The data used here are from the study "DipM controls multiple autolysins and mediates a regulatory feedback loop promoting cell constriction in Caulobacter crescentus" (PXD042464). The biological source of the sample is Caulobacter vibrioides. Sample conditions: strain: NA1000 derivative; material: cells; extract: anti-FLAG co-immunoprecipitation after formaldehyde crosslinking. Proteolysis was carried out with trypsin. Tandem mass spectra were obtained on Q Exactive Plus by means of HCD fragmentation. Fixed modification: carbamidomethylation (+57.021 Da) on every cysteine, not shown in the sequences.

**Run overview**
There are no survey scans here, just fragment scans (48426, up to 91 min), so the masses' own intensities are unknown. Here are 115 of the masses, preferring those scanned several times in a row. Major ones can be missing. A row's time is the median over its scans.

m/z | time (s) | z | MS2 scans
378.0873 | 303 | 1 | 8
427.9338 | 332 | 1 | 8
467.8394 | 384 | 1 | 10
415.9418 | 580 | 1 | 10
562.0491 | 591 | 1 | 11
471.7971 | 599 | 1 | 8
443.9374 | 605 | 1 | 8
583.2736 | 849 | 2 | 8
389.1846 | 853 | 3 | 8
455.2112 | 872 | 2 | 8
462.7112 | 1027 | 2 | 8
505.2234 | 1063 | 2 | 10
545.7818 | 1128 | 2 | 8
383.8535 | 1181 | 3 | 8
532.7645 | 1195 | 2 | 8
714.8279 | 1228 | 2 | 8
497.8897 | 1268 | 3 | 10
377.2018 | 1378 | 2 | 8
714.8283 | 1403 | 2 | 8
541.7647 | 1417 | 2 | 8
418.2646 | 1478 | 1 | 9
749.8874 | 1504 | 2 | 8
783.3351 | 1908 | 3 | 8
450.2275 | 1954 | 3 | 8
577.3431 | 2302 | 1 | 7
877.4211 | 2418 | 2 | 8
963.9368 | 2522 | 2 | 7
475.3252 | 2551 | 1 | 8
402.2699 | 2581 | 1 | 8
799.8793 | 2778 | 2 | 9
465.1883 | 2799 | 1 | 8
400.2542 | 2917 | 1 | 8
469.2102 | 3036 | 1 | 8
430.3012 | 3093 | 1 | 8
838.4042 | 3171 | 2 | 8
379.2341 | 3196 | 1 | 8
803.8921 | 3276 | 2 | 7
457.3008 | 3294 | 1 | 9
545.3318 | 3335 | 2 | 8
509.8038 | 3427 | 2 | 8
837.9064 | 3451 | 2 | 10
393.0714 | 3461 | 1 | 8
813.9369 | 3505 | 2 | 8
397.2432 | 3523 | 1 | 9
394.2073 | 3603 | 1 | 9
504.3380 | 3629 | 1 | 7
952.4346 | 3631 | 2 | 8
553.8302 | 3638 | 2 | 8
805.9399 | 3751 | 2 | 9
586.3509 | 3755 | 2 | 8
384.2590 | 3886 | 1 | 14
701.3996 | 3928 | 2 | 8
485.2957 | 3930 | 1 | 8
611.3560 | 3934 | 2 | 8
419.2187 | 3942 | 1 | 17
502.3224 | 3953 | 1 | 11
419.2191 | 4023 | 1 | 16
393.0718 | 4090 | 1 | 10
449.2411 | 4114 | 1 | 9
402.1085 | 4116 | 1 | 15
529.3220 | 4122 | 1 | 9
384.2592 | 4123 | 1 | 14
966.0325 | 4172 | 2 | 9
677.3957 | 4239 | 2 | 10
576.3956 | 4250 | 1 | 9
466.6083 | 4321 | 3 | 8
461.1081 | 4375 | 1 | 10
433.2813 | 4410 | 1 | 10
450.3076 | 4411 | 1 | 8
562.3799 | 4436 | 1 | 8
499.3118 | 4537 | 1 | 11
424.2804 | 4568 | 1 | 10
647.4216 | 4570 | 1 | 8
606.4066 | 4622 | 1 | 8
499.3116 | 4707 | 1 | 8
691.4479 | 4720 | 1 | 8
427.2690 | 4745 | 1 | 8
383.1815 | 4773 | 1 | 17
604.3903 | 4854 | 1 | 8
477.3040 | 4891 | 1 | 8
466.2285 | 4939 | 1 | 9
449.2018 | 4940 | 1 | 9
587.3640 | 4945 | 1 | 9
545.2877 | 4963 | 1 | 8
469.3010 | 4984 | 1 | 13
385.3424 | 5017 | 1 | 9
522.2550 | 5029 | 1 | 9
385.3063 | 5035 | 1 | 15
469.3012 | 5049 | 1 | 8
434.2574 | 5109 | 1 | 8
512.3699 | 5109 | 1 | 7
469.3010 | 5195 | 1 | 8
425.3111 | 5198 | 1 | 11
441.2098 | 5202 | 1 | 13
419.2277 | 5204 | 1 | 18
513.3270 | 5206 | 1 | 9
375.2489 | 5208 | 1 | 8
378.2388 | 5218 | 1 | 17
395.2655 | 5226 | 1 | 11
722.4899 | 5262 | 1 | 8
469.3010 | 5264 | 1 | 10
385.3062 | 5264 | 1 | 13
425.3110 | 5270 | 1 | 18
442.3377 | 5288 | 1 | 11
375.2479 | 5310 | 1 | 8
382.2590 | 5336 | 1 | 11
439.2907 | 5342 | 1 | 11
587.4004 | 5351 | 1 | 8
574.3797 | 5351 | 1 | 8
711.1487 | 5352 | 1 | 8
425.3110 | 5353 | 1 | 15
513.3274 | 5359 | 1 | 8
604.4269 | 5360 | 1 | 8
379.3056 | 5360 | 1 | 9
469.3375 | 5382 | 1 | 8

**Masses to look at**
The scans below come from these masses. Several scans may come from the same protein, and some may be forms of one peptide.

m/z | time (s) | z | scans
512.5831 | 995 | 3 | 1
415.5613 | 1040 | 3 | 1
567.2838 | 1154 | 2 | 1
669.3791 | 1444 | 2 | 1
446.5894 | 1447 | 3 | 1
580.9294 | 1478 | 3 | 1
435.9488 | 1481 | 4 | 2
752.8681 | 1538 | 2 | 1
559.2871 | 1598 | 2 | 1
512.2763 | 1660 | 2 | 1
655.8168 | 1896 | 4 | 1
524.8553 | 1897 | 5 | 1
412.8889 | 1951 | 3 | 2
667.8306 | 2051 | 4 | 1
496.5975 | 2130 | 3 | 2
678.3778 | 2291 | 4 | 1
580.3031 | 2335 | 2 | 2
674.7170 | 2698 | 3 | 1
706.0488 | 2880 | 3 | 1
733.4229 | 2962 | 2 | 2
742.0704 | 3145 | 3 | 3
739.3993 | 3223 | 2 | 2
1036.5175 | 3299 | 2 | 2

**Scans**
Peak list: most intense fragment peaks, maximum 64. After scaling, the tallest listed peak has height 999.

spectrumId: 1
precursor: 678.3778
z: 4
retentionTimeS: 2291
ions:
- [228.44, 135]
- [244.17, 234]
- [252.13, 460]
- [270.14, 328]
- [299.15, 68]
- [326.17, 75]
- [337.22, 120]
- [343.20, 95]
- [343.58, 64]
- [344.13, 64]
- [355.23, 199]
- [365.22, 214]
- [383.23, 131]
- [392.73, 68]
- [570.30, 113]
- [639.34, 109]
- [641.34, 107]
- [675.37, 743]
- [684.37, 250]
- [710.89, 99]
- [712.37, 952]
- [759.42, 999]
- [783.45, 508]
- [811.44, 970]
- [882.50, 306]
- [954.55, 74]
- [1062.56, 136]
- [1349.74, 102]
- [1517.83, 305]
Possible sequences:
* ARGLGDAAVPATIPAPVEAAPAKAEAAPK (90%)
Source protein: Large ribosomal subunit protein bL21 (rplU, Q9ABB2)
Assignments:
- y2, 244.17
- int(PAT-H2O), 252.13
- int(PAT), 270.14
- int(PVE), 326.17
- int(PAPV), 365.22
- int(PATI), 383.23
- b6, 570.30
- b7, 641.34
- y14++, 675.37
- a8, 684.37
- y15++, 710.89
- b8, 712.37
- y16++, 759.42
- a9, 783.45
- b9, 811.44
- y9, 882.50
- b12-H2O, 1062.56
- y14, 1349.74
- y16, 1517.83

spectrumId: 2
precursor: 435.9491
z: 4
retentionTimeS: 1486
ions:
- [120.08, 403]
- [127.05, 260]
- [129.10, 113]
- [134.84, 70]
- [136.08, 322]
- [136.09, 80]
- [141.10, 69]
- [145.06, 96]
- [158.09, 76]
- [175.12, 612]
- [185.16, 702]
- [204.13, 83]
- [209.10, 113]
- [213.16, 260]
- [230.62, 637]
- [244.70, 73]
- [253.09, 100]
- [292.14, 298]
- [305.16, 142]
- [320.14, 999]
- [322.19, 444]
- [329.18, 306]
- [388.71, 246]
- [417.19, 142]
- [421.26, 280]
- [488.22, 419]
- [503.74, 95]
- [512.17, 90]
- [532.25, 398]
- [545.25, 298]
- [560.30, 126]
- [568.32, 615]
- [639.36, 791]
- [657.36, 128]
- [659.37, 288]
Possible sequences:
* EAHPAGDGDDHAFVFR (99%)
Source protein: Dihydrofolate reductase (CCNA_02210, A0A0H3C9U0)
Assignments:
- imm(F), 120.08
- y1-NH3, 158.09
- y1, 175.12
- int(AH), 209.10
- int(DH), 253.09
- y2-NH3, 305.16
- b3-H2O, 320.14
- y2, 322.19
- y6++, 388.71
- b4-H2O, 417.19
- y3, 421.26
- b5-H2O, 488.22
- y8++, 503.74
- y9++, 532.25
- b6-H2O, 545.25
- y4, 568.32
- y5, 639.36

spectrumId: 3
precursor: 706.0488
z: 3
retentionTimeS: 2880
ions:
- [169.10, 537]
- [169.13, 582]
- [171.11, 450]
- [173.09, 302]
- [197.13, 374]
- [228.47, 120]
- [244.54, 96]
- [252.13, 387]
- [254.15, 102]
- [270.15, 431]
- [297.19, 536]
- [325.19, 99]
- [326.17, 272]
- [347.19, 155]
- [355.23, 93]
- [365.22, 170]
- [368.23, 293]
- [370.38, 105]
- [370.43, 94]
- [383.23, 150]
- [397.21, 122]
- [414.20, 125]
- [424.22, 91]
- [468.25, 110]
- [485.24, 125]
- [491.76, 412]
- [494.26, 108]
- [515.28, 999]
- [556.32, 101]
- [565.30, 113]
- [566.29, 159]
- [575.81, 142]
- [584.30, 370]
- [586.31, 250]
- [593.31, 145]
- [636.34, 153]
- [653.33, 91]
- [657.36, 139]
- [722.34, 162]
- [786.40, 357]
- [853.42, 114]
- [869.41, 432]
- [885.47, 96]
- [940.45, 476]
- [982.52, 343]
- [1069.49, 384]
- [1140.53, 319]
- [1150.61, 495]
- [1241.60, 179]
Possible sequences:
* GLGDAAVPATIPAPVEAAPAKAE (99%)
Source protein: Large ribosomal subunit protein bL21 (rplU, Q9ABB2)
Assignments:
- b2, 171.11
- int(PAT-H2O), 252.13
- int(PAT), 270.15
- int(PAK), 297.19
- int(PVE), 326.17
- y3, 347.19
- int(PAPV), 365.22
- int(APAK), 368.23
- int(PATI), 383.23
- int(APVE), 397.21
- b5, 414.20
- int(PVEAA), 468.25
- b6, 485.24
- y10++, 491.76
- int(PAPVE), 494.26
- y5, 515.28
- b7-H2O, 566.29
- y12++, 575.81
- b7, 584.30
- y6, 586.31
- y7, 657.36
- y8, 786.40
- y9, 885.47
- y10, 982.52
- y12, 1150.61

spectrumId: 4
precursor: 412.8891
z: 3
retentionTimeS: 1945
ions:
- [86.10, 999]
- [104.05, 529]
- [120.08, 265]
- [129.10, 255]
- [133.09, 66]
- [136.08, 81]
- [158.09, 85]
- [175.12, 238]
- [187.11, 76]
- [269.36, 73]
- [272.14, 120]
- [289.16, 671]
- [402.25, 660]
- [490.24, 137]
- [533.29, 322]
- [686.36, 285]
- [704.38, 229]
Possible sequences:
* FRGELTMLGGR (99%)
Source protein: Single-stranded DNA-binding protein (ssb, Q9A894)
Assignments:
- imm(L/I), 86.10
- imm(M), 104.05
- imm(F), 120.08
- y1-NH3, 158.09
- y1, 175.12
- y3-NH3, 272.14
- y3, 289.16
- y4, 402.25
- b4, 490.24
- y5, 533.29
- b6-H2O, 686.36
- b6, 704.38

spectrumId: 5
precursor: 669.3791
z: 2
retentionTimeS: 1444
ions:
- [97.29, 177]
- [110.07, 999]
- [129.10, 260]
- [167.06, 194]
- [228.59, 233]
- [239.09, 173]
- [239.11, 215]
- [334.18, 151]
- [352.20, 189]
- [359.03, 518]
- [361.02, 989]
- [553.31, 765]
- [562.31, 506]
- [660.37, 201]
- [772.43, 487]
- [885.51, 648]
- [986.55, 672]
Possible sequences:
* LTHTLEVAQVAR (90%)
Source protein: Deoxyguanosinetriphosphate triphosphohydrolase-like protein (CCNA_02087, B8GX62)
Assignments:
- imm(H), 110.07
- b3-H2O, 334.18
- b3, 352.20
- y10-H2O++, 553.31
- y10++, 562.31
- parent-H2O++, 660.37
- y7, 772.43
- y8, 885.51
- y9, 986.55

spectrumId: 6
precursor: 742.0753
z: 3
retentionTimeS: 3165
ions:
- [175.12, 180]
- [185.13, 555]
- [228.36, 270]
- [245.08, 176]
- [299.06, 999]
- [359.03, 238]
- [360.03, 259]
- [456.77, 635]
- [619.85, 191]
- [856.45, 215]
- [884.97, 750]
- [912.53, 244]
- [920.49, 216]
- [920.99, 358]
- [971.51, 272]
Possible sequences:
* ALVTAGPTFEPIDPVRGITNR (90%)
Source protein: Coenzyme A biosynthesis bifunctional protein CoaBC (coaBC, A0A0H3CEG5)
Assignments:
- y1, 175.12
- b2, 185.13
- y8++, 456.77
- y15++, 856.45
- y16++, 884.97
- y8, 912.53
- y17++, 920.49
- y17++ 13C, 920.99

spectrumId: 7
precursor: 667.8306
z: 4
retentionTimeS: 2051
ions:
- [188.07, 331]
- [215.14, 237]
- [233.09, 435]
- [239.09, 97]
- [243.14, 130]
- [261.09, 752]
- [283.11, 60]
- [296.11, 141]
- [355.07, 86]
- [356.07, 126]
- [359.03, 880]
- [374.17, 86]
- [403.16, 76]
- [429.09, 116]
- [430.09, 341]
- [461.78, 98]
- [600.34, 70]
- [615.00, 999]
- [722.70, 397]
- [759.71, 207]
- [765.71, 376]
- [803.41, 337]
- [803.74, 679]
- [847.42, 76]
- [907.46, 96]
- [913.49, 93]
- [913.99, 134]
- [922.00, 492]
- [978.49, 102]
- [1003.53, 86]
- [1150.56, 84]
Possible sequences:
* MELECYPTENRPPEIVPGRPQR (90%)
Source protein: Uncharacterized protein (CCNA_00111, A0A0H3C3T1)
Assignments:
- int(EL-CO), 215.14
- a2, 233.09
- int(EL), 243.14
- b2, 261.09
- b3, 374.17
- int(LEC), 403.16
- y8++, 461.78
- y16+++, 615.00
- y18+++, 722.70
- y19+++, 765.71
- y20+++, 803.41
- y20+++ 13C, 803.74
- y16-NH3++, 913.49
- y16-NH3++ 13C, 913.99
- y16++, 922.00
- y17++, 1003.53

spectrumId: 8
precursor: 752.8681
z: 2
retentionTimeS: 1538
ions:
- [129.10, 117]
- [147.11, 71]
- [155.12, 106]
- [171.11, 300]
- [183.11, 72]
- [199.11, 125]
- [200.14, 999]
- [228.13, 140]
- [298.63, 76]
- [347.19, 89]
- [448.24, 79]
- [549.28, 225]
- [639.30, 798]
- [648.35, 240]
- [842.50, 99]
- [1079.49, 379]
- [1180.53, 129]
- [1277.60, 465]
Possible sequences:
* NLPTCDGVVTTAEK (99%)
Source protein: Lipoprotein (CCNA_02379, A0A0H3CBX8)
Assignments:
- y1-H2O, 129.10
- y1, 147.11
- int(PT-CO), 171.11
- int(PT), 199.11
- a2, 200.14
- b2, 228.13
- y3, 347.19
- y4, 448.24
- y5, 549.28
- y12++, 639.30
- y6, 648.35
- y10, 1079.49
- y11, 1180.53
- y12, 1277.60

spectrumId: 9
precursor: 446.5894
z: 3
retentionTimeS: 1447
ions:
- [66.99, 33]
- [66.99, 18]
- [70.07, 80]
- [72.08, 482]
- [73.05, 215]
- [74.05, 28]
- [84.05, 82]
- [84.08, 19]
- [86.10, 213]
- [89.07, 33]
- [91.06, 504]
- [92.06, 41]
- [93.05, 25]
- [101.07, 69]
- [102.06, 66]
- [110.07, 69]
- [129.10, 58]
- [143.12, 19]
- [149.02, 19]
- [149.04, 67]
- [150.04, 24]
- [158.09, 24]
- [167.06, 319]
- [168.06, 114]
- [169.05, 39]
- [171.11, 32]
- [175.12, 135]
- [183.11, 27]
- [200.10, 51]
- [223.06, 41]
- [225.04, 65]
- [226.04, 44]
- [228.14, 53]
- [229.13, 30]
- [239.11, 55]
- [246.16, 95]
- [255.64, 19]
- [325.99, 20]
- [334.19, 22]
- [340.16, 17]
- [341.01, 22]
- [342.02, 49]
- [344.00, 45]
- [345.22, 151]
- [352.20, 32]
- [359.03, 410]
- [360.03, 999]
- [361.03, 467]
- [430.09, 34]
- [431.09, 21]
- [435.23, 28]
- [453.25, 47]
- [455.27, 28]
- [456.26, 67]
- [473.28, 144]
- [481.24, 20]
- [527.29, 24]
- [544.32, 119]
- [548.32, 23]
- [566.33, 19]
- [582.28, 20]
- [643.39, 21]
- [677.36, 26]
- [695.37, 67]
Possible sequences:
* LTHTLEVAQVAR (99%)
Source protein: Deoxyguanosinetriphosphate triphosphohydrolase-like protein (CCNA_02087, B8GX62)
Assignments:
- imm(V), 72.08
- imm(E-H2O), 84.05
- imm(L/I), 86.10
- imm(Q), 101.07
- imm(E), 102.06
- imm(H), 110.07
- y1-NH3, 158.09
- y1, 175.12
- y2-NH3, 229.13
- y2, 246.16
- b3-H2O, 334.19
- int(THT), 340.16
- y3, 345.22
- b3, 352.20
- b4-H2O, 435.23
- b4, 453.25
- y4-H2O, 455.27
- y4-NH3, 456.26
- y4, 473.28
- int(HTLE), 481.24
- y5-NH3, 527.29
- y5, 544.32
- b5-H2O, 548.32
- b5, 566.33
- y6, 643.39
- b6-H2O, 677.36
- b6, 695.37

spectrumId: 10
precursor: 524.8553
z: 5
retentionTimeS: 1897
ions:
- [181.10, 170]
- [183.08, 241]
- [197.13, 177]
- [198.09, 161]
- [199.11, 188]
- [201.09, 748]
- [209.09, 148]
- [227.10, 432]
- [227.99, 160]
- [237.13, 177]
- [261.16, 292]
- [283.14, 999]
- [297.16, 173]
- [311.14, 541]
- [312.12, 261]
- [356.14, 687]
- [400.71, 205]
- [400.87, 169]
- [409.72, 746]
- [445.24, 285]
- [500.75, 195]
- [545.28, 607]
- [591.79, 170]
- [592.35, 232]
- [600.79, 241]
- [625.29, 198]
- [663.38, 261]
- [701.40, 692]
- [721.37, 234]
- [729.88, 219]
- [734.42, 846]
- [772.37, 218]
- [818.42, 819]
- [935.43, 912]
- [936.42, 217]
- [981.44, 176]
Possible sequences:
* FYFKGEYPEEIQAEAPSHHVNK (90%)
Source protein: Uncharacterized protein (CCNA_00111, A0A0H3C3T1)
Assignments:
- int(AE-H2O), 183.08
- int(PE-CO), 199.11
- int(AE), 201.09
- int(PE-H2O), 209.09
- int(PE), 227.10
- int(HV), 237.13
- y2, 261.16
- a2, 283.14
- y8+++, 297.16
- b2, 311.14
- int(PEE), 356.14
- y7-H2O++, 400.71
- y7++, 409.72
- y8++, 445.24
- y9-H2O++, 500.75
- y10++, 545.28
- y11-NH3++, 600.79
- y6, 721.37
- b6, 772.37
- y7, 818.42
- b7, 935.43

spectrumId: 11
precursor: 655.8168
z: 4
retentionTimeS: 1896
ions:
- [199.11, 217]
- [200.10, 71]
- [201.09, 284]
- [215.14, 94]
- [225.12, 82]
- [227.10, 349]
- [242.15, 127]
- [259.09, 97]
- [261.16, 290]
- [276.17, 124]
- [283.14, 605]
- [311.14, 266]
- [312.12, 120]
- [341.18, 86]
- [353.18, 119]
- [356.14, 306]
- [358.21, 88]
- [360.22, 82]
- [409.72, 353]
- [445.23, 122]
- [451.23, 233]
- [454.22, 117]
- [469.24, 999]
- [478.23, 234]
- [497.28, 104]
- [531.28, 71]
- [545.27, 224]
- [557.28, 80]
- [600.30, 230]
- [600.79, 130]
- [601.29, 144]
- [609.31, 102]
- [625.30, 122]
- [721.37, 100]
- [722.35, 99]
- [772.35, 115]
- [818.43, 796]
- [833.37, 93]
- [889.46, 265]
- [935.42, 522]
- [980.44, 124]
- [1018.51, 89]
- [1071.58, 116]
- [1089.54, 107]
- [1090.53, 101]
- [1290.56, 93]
Same neutral mass as scan 10, in a different charge state and at about the same time. The peaks in common include scan 10's b6, b7, y2, y6, y7, y7++, y8++ and y10++.
Possible sequences:
* FYFKGEYPEEIQAEAPSHHVNK (99%)
Source protein: Uncharacterized protein (CCNA_00111, A0A0H3C3T1)
Assignments:
- int(PE-CO), 199.11
- int(QA), 200.10
- int(AE), 201.09
- int(PE), 227.10
- int(IQ), 242.15
- int(EE), 259.09
- y2, 261.16
- int(FK), 276.17
- a2, 283.14
- b2, 311.14
- int(PEE), 356.14
- y3, 360.22
- y7++, 409.72
- y8++, 445.23
- int(KGEY), 478.23
- y4, 497.28
- y10++, 545.27
- y11-H2O++, 600.30
- y11-NH3++, 600.79
- y11-NH3++ 13C, 601.29
- y11++, 609.31
- y6, 721.37
- b6, 772.35
- y7, 818.43
- y8, 889.46
- b7, 935.42
- y9, 1018.51
- y10, 1089.54
- b10, 1290.56

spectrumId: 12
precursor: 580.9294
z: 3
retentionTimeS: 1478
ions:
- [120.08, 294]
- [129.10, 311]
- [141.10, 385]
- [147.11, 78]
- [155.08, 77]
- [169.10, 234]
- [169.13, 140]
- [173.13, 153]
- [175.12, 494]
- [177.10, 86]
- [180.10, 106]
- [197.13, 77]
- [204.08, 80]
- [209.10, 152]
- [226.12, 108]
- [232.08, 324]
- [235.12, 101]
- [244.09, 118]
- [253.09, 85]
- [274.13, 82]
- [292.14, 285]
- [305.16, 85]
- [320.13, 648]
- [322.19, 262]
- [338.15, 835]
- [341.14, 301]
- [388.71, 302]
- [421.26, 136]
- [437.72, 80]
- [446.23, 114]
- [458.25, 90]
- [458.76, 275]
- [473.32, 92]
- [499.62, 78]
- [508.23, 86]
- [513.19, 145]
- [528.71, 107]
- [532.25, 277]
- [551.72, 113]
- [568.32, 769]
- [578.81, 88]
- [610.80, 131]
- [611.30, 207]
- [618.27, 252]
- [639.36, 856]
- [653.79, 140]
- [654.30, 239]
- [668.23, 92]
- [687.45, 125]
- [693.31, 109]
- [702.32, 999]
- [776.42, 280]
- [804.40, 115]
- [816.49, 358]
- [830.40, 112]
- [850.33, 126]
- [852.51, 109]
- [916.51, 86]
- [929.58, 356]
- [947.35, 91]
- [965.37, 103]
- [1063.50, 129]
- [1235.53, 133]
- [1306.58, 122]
Same neutral mass as scan 2, in a different charge state and at about the same time. Shared peaks include that scan's y1, y2, y3, y4, y5, y6++ and y9++.
Possible sequences:
* EAHPAGDGDDHAFVFR (99%)
Source protein: Dihydrofolate reductase (CCNA_02210, A0A0H3C9U0)
Assignments:
- imm(F), 120.08
- int(PA-CO), 141.10
- int(PA), 169.10
- y1, 175.12
- int(AH), 209.10
- int(PAG), 226.12
- int(HP), 235.12
- int(AGD), 244.09
- int(DH), 253.09
- y2-NH3, 305.16
- b3-H2O, 320.13
- y2, 322.19
- b3, 338.15
- int(PAGD), 341.14
- y6++, 388.71
- y3, 421.26
- y7-NH3++, 437.72
- y7++, 446.23
- int(PAGDGD), 513.19
- y9++, 532.25
- b11++, 551.72
- y4, 568.32
- y11++, 618.27
- y5, 639.36
- y12++, 653.79
- y13-H2O++, 693.31
- y13++, 702.32
- y6, 776.42
- b9, 850.33
- b10-H2O, 947.35
- b10, 965.37
- y9, 1063.50
- y11, 1235.53
- y12, 1306.58

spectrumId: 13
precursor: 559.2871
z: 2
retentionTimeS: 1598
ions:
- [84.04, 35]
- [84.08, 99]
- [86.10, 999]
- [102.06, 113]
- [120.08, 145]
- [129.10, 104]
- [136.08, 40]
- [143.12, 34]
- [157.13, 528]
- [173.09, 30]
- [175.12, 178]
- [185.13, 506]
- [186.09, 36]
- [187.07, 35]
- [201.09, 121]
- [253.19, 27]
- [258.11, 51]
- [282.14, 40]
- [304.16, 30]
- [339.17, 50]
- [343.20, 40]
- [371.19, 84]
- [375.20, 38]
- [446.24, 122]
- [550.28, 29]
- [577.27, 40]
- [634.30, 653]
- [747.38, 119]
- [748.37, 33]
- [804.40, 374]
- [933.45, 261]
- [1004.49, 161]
Possible sequences:
* LAEGLGMAAER (99%)
Source protein: Acetolactate synthase (CCNA_00397, A0A0H3C5S6)
Assignments:
- imm(E-H2O), 84.04
- imm(L/I), 86.10
- imm(E), 102.06
- a2, 157.13
- int(AE-CO), 173.09
- y1, 175.12
- b2, 185.13
- int(EG), 187.07
- int(AE), 201.09
- int(AEG), 258.11
- y2, 304.16
- a4, 343.20
- b4, 371.19
- y3, 375.20
- y4, 446.24
- parent-H2O++, 550.28
- y5, 577.27
- y6, 634.30
- y7, 747.38
- y8, 804.40
- y9, 933.45
- y10, 1004.49

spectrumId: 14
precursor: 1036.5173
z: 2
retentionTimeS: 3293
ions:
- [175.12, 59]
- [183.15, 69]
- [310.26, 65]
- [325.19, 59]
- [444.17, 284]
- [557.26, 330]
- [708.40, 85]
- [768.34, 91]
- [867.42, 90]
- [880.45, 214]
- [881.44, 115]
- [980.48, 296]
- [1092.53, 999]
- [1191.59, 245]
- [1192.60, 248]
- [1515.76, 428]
Possible sequences: unknown

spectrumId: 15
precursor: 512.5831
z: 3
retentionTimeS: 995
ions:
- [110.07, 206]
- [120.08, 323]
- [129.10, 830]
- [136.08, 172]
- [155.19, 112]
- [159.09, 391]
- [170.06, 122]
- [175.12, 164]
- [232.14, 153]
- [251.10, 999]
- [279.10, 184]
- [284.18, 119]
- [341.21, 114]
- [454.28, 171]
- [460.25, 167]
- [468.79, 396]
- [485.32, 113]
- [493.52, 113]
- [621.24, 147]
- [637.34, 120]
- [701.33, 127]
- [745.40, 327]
Possible sequences: no peptide assigned

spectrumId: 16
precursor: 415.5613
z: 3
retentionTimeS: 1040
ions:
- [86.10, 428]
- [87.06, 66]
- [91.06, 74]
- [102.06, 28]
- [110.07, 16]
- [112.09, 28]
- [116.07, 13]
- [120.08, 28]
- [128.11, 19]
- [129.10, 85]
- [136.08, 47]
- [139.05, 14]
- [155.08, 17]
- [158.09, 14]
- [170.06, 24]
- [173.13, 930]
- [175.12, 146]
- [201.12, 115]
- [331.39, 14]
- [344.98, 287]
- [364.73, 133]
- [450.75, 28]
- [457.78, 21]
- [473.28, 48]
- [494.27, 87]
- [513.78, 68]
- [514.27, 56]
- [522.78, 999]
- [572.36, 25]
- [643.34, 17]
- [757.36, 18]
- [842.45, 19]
Possible sequences:
* SLGSGDRVANLR (99%)
Source protein: Single-stranded DNA-binding protein (ssb, Q9A894)
Assignments:
- imm(L/I), 86.10
- imm(N), 87.06
- imm(R-NH3), 112.09
- y1-NH3, 158.09
- a2, 173.13
- y1, 175.12
- b2, 201.12
- y6++, 364.73
- y8++, 450.75
- y4, 473.28
- y9++, 494.27
- y10-H2O++, 513.78
- y10-NH3++, 514.27
- y10++, 522.78
- y5, 572.36

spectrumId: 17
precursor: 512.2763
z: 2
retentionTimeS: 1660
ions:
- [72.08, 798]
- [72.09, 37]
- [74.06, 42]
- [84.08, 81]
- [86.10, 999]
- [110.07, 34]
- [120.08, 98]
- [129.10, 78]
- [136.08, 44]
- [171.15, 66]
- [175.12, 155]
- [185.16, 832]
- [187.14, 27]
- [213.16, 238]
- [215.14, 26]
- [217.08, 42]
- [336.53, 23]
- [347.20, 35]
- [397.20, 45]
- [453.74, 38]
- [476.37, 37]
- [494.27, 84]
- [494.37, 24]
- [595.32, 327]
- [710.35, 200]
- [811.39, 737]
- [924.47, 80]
Possible sequences:
* VLTDTFTAR (99%)
Source protein: Acetolactate synthase (CCNA_00397, A0A0H3C5S6)
Assignments:
- imm(V), 72.08
- imm(T), 74.06
- imm(L/I), 86.10
- imm(F), 120.08
- y1, 175.12
- a2, 185.16
- int(LT-CO), 187.14
- b2, 213.16
- int(LT), 215.14
- int(TD), 217.08
- y3, 347.20
- y7-H2O++, 397.20
- y8-H2O++, 453.74
- y4, 494.27
- y5, 595.32
- y6, 710.35
- y7, 811.39
- y8, 924.47

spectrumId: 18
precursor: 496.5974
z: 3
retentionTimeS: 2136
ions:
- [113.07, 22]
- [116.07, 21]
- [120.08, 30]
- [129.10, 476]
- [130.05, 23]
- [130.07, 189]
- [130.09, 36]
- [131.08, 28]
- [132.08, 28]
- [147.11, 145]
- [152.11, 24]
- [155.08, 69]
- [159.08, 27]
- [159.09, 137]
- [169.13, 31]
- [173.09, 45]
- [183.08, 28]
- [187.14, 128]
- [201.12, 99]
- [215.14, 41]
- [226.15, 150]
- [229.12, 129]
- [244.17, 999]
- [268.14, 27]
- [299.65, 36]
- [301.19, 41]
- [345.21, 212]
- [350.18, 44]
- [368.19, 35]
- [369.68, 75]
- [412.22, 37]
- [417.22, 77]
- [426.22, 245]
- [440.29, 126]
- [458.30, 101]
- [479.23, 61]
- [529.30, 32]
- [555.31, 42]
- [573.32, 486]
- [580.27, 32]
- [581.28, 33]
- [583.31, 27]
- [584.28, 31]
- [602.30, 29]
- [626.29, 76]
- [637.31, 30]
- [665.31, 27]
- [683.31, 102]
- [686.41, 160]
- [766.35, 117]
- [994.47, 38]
Possible sequences:
* EAKWEGTIDLTPK (99%)
Source protein: Large ribosomal subunit protein bL21 (rplU, Q9ABB2)
Assignments:
- y1-H2O, 129.10
- y1-NH3, 130.09
- int(GT-CO), 131.08
- y1, 147.11
- int(GT), 159.08
- imm(W), 159.09
- a2, 173.09
- b2-H2O, 183.08
- int(TI-CO), 187.14
- int(ID-CO), 201.12
- int(TI), 215.14
- y2-H2O, 226.15
- int(ID), 229.12
- y2, 244.17
- a3, 301.19
- y3, 345.21
- y4-H2O, 440.29
- y4, 458.30
- y5-H2O, 555.31
- y5, 573.32
- b5-H2O, 626.29
- b6-H2O, 683.31
- y6, 686.41

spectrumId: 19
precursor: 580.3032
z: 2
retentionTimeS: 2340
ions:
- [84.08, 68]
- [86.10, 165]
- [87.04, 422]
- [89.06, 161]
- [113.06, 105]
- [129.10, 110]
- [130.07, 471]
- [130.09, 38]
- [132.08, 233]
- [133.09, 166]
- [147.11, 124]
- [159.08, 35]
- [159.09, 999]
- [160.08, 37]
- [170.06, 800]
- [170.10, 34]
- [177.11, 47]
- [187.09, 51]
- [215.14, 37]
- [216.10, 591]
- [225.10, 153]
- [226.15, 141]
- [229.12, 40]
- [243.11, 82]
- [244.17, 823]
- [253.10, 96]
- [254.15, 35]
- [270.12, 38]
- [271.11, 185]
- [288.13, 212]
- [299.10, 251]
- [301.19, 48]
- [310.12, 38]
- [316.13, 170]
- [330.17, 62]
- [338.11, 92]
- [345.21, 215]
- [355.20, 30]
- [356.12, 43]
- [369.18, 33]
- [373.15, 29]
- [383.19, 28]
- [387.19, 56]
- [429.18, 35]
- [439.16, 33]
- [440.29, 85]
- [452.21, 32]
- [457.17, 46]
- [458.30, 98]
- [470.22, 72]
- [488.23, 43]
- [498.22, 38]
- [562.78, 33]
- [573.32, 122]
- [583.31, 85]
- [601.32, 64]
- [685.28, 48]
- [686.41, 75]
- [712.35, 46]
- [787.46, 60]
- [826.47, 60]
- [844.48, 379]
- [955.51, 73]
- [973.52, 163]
Compared with scan 18, this peptide measures about 328.18 Da lighter. Recurring here: that scan's y1, y2, y3, y4, y5 and y6.
Possible sequences:
* WEGTIDLTPK (99%)
Source protein: Large ribosomal subunit protein bL21 (rplU, Q9ABB2)
Assignments:
- imm(K-NH3), 84.08
- imm(L/I), 86.10
- y1-H2O, 129.10
- y1-NH3, 130.09
- y1, 147.11
- int(GT), 159.08
- imm(W), 159.09
- int(TI), 215.14
- y2-H2O, 226.15
- int(ID), 229.12
- y2, 244.17
- a2, 288.13
- b2, 316.13
- int(TID), 330.17
- y3, 345.21
- b3, 373.15
- int(GTID), 387.19
- y4-H2O, 440.29
- y4, 458.30
- y5, 573.32
- y6, 686.41
- y7, 787.46
- y8-H2O, 826.47
- y8, 844.48
- y9-H2O, 955.51
- y9, 973.52

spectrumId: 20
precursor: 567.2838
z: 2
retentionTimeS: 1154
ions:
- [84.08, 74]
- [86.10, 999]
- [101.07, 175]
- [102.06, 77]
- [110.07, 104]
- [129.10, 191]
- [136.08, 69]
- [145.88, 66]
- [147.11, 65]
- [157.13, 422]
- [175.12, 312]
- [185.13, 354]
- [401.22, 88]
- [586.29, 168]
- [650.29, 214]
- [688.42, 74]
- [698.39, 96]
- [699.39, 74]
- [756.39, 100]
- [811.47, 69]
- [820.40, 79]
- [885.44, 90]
Relative to scan 13, the neutral mass is about 15.99 Da heavier. Shared peaks include scan 13's b2 and y1. Moved by the same mass: scan 13's y6 to 650.29, y8 to 820.40.
Possible sequences:
* LAEGLGM(+15.99)AAER (90%)
Source protein: Acetolactate synthase (CCNA_00397, A0A0H3C5S6)
Assignments:
- imm(L/I), 86.10
- imm(E), 102.06
- a2, 157.13
- y1, 175.12
- b2, 185.13
- y6, 650.29
- y8, 820.40
- y9-CH4SO, 885.44

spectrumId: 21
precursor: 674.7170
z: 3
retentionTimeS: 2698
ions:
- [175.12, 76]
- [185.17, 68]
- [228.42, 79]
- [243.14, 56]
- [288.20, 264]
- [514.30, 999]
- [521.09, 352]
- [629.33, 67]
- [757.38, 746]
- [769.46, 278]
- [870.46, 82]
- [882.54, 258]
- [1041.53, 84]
Possible sequences:
* AGSVNKVILVGNLGADPEIR (90%)
Source protein: Single-stranded DNA-binding protein (ssb, Q9A894)
Assignments:
- y1, 175.12
- int(NK), 243.14
- y2, 288.20
- y4, 514.30
- y5, 629.33
- y7, 757.38
- b8, 769.46
- y8, 870.46
- b9, 882.54
- y10, 1041.53

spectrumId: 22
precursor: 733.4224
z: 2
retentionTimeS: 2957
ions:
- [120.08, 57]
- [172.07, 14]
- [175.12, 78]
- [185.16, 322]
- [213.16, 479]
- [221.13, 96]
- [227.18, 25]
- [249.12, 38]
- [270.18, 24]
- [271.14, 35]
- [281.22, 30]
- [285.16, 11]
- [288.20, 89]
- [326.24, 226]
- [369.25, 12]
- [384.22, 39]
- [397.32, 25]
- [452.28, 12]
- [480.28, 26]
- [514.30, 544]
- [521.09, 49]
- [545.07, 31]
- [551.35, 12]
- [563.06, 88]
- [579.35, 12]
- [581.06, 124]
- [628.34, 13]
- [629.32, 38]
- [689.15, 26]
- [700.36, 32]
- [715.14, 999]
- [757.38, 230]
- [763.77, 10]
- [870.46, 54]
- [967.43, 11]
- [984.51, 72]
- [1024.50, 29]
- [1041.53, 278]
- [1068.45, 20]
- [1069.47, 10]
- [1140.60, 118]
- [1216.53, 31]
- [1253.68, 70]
Relative to scan 21, the neutral mass is about 556.30 Da lighter. The peaks in common include scan 21's y1, y2, y4, y5, y7, y8 and y10. Moved by the same mass: scan 21's b8 to 213.16 (b2 here), b9 to 326.24 (b3 here).
Possible sequences:
* VILVGNLGADPEIR (99%)
Source protein: Single-stranded DNA-binding protein (ssb, Q9A894)
Assignments:
- int(GN), 172.07
- y1, 175.12
- a2, 185.16
- b2, 213.16
- int(IL), 227.18
- int(LVG), 270.18
- int(VGN), 271.14
- int(GNL), 285.16
- y2, 288.20
- b3, 326.24
- int(LVGN), 384.22
- y4, 514.30
- b6-NH3, 579.35
- y5, 629.32
- y6, 700.36
- y7, 757.38
- y8, 870.46
- y9, 984.51
- y10-NH3, 1024.50
- y10, 1041.53
- y11, 1140.60
- y12, 1253.68

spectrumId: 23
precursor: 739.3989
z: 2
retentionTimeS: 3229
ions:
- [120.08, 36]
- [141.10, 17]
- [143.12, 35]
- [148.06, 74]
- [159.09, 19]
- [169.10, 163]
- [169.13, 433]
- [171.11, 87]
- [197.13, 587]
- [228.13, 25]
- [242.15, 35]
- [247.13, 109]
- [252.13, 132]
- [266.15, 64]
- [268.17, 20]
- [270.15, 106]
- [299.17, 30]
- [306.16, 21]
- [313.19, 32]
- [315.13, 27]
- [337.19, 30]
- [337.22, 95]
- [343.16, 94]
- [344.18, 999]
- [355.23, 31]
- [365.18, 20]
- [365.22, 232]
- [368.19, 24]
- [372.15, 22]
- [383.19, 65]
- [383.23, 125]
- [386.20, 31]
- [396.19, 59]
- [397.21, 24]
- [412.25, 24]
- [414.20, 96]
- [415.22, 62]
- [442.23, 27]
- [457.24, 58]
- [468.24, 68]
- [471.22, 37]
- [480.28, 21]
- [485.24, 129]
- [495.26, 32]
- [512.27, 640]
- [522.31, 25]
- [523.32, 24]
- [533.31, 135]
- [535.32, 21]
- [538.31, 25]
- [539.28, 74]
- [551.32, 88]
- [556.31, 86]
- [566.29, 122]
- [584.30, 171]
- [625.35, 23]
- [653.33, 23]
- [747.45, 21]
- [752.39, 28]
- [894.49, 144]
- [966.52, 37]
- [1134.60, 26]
Relative to scan 3, this peptide measures about 638.34 Da lighter. The peaks in common include that scan's b2, b5, b6 and b7. Moved by the same mass: scan 3's y8 to 148.06 (y1 here), y9 to 247.13 (y2 here), y10 to 344.18 (y3 here), y12 to 512.27 (y5 here).
Possible sequences:
* GLGDAAVPATIPAPVE (99%)
Source protein: Large ribosomal subunit protein bL21 (rplU, Q9ABB2)
Assignments:
- int(PA-CO), 141.10
- a2, 143.12
- y1, 148.06
- int(PA), 169.10
- int(VP-CO), 169.13
- b2, 171.11
- int(VP), 197.13
- b3, 228.13
- int(AAV), 242.15
- y2, 247.13
- int(PAT-H2O), 252.13
- int(PAP), 266.15
- int(PAT), 270.15
- int(GDAA), 315.13
- b4, 343.16
- y3, 344.18
- int(PAPV), 365.22
- a5, 386.20
- b5-H2O, 396.19
- y4-H2O, 397.21
- b5, 414.20
- y4, 415.22
- a6, 457.24
- int(PATIP), 480.28
- b6, 485.24
- y5, 512.27
- int(PATIPA), 551.32
- a7, 556.31
- b7-H2O, 566.29
- b7, 584.30
- y6, 625.35
- b9, 752.39
- y9, 894.49
- b11, 966.52
- b13, 1134.60

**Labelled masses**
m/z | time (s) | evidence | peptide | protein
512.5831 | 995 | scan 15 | unlabelled | -
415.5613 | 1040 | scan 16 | SLGSGDRVANLR | ssb
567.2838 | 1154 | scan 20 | LAEGLGM(+15.99)AAER | Acetolactate synthase (A0A0H3C5S6)
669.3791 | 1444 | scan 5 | LTHTLEVAQVAR | CCNA_02087
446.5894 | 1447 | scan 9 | LTHTLEVAQVAR | CCNA_02087
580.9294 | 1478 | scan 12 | EAHPAGDGDDHAFVFR | Dihydrofolate reductase (A0A0H3C9U0)
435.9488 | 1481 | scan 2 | EAHPAGDGDDHAFVFR | Dihydrofolate reductase (A0A0H3C9U0)
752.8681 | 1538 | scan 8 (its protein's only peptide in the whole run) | NLPTCDGVVTTAEK | Lipoprotein (A0A0H3CBX8) (rests on one peptide)
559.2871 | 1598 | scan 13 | LAEGLGMAAER | Acetolactate synthase (A0A0H3C5S6)
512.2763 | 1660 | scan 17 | VLTDTFTAR | Acetolactate synthase (A0A0H3C5S6)
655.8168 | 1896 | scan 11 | FYFKGEYPEEIQAEAPSHHVNK | Uncharacterized protein (A0A0H3C3T1)
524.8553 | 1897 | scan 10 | FYFKGEYPEEIQAEAPSHHVNK | Uncharacterized protein (A0A0H3C3T1)
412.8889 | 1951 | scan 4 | FRGELTMLGGR | ssb
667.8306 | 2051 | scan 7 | MELECYPTENRPPEIVPGRPQR | Uncharacterized protein (A0A0H3C3T1)
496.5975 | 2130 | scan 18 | EAKWEGTIDLTPK | rplU
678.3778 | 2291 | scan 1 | ARGLGDAAVPATIPAPVEAAPAKAEAAPK | rplU
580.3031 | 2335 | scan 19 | WEGTIDLTPK | rplU
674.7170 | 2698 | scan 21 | AGSVNKVILVGNLGADPEIR | ssb
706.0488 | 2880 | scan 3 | GLGDAAVPATIPAPVEAAPAKAE | rplU
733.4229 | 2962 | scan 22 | VILVGNLGADPEIR | ssb
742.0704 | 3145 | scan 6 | ALVTAGPTFEPIDPVRGITNR | coaBC
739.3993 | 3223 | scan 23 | GLGDAAVPATIPAPVE | rplU
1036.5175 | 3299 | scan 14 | unlabelled | -

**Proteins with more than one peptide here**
- Scans 1, 3, 18, 19 and 23: 5 peptides of Large ribosomal subunit protein bL21 (rplU, Q9ABB2). These scans cover residues 107-119 and 126-154 of its 171 residues.
- Scans 4, 16, 21 and 22: 4 peptides of Single-stranded DNA-binding protein (ssb, Q9A894). These scans cover residues 2-33 and 107-117 of its 167 residues.
- Scans 7, 10 and 11: 2 peptides of Uncharacterized protein (CCNA_00111, A0A0H3C3T1). These scans cover residues 1-22 and 217-238 of its 248 residues.
- Scans 13, 17 and 20: 2 peptides of Acetolactate synthase (CCNA_00397, A0A0H3C5S6). These scans cover residues 227-235 and 475-485 of its 512 residues.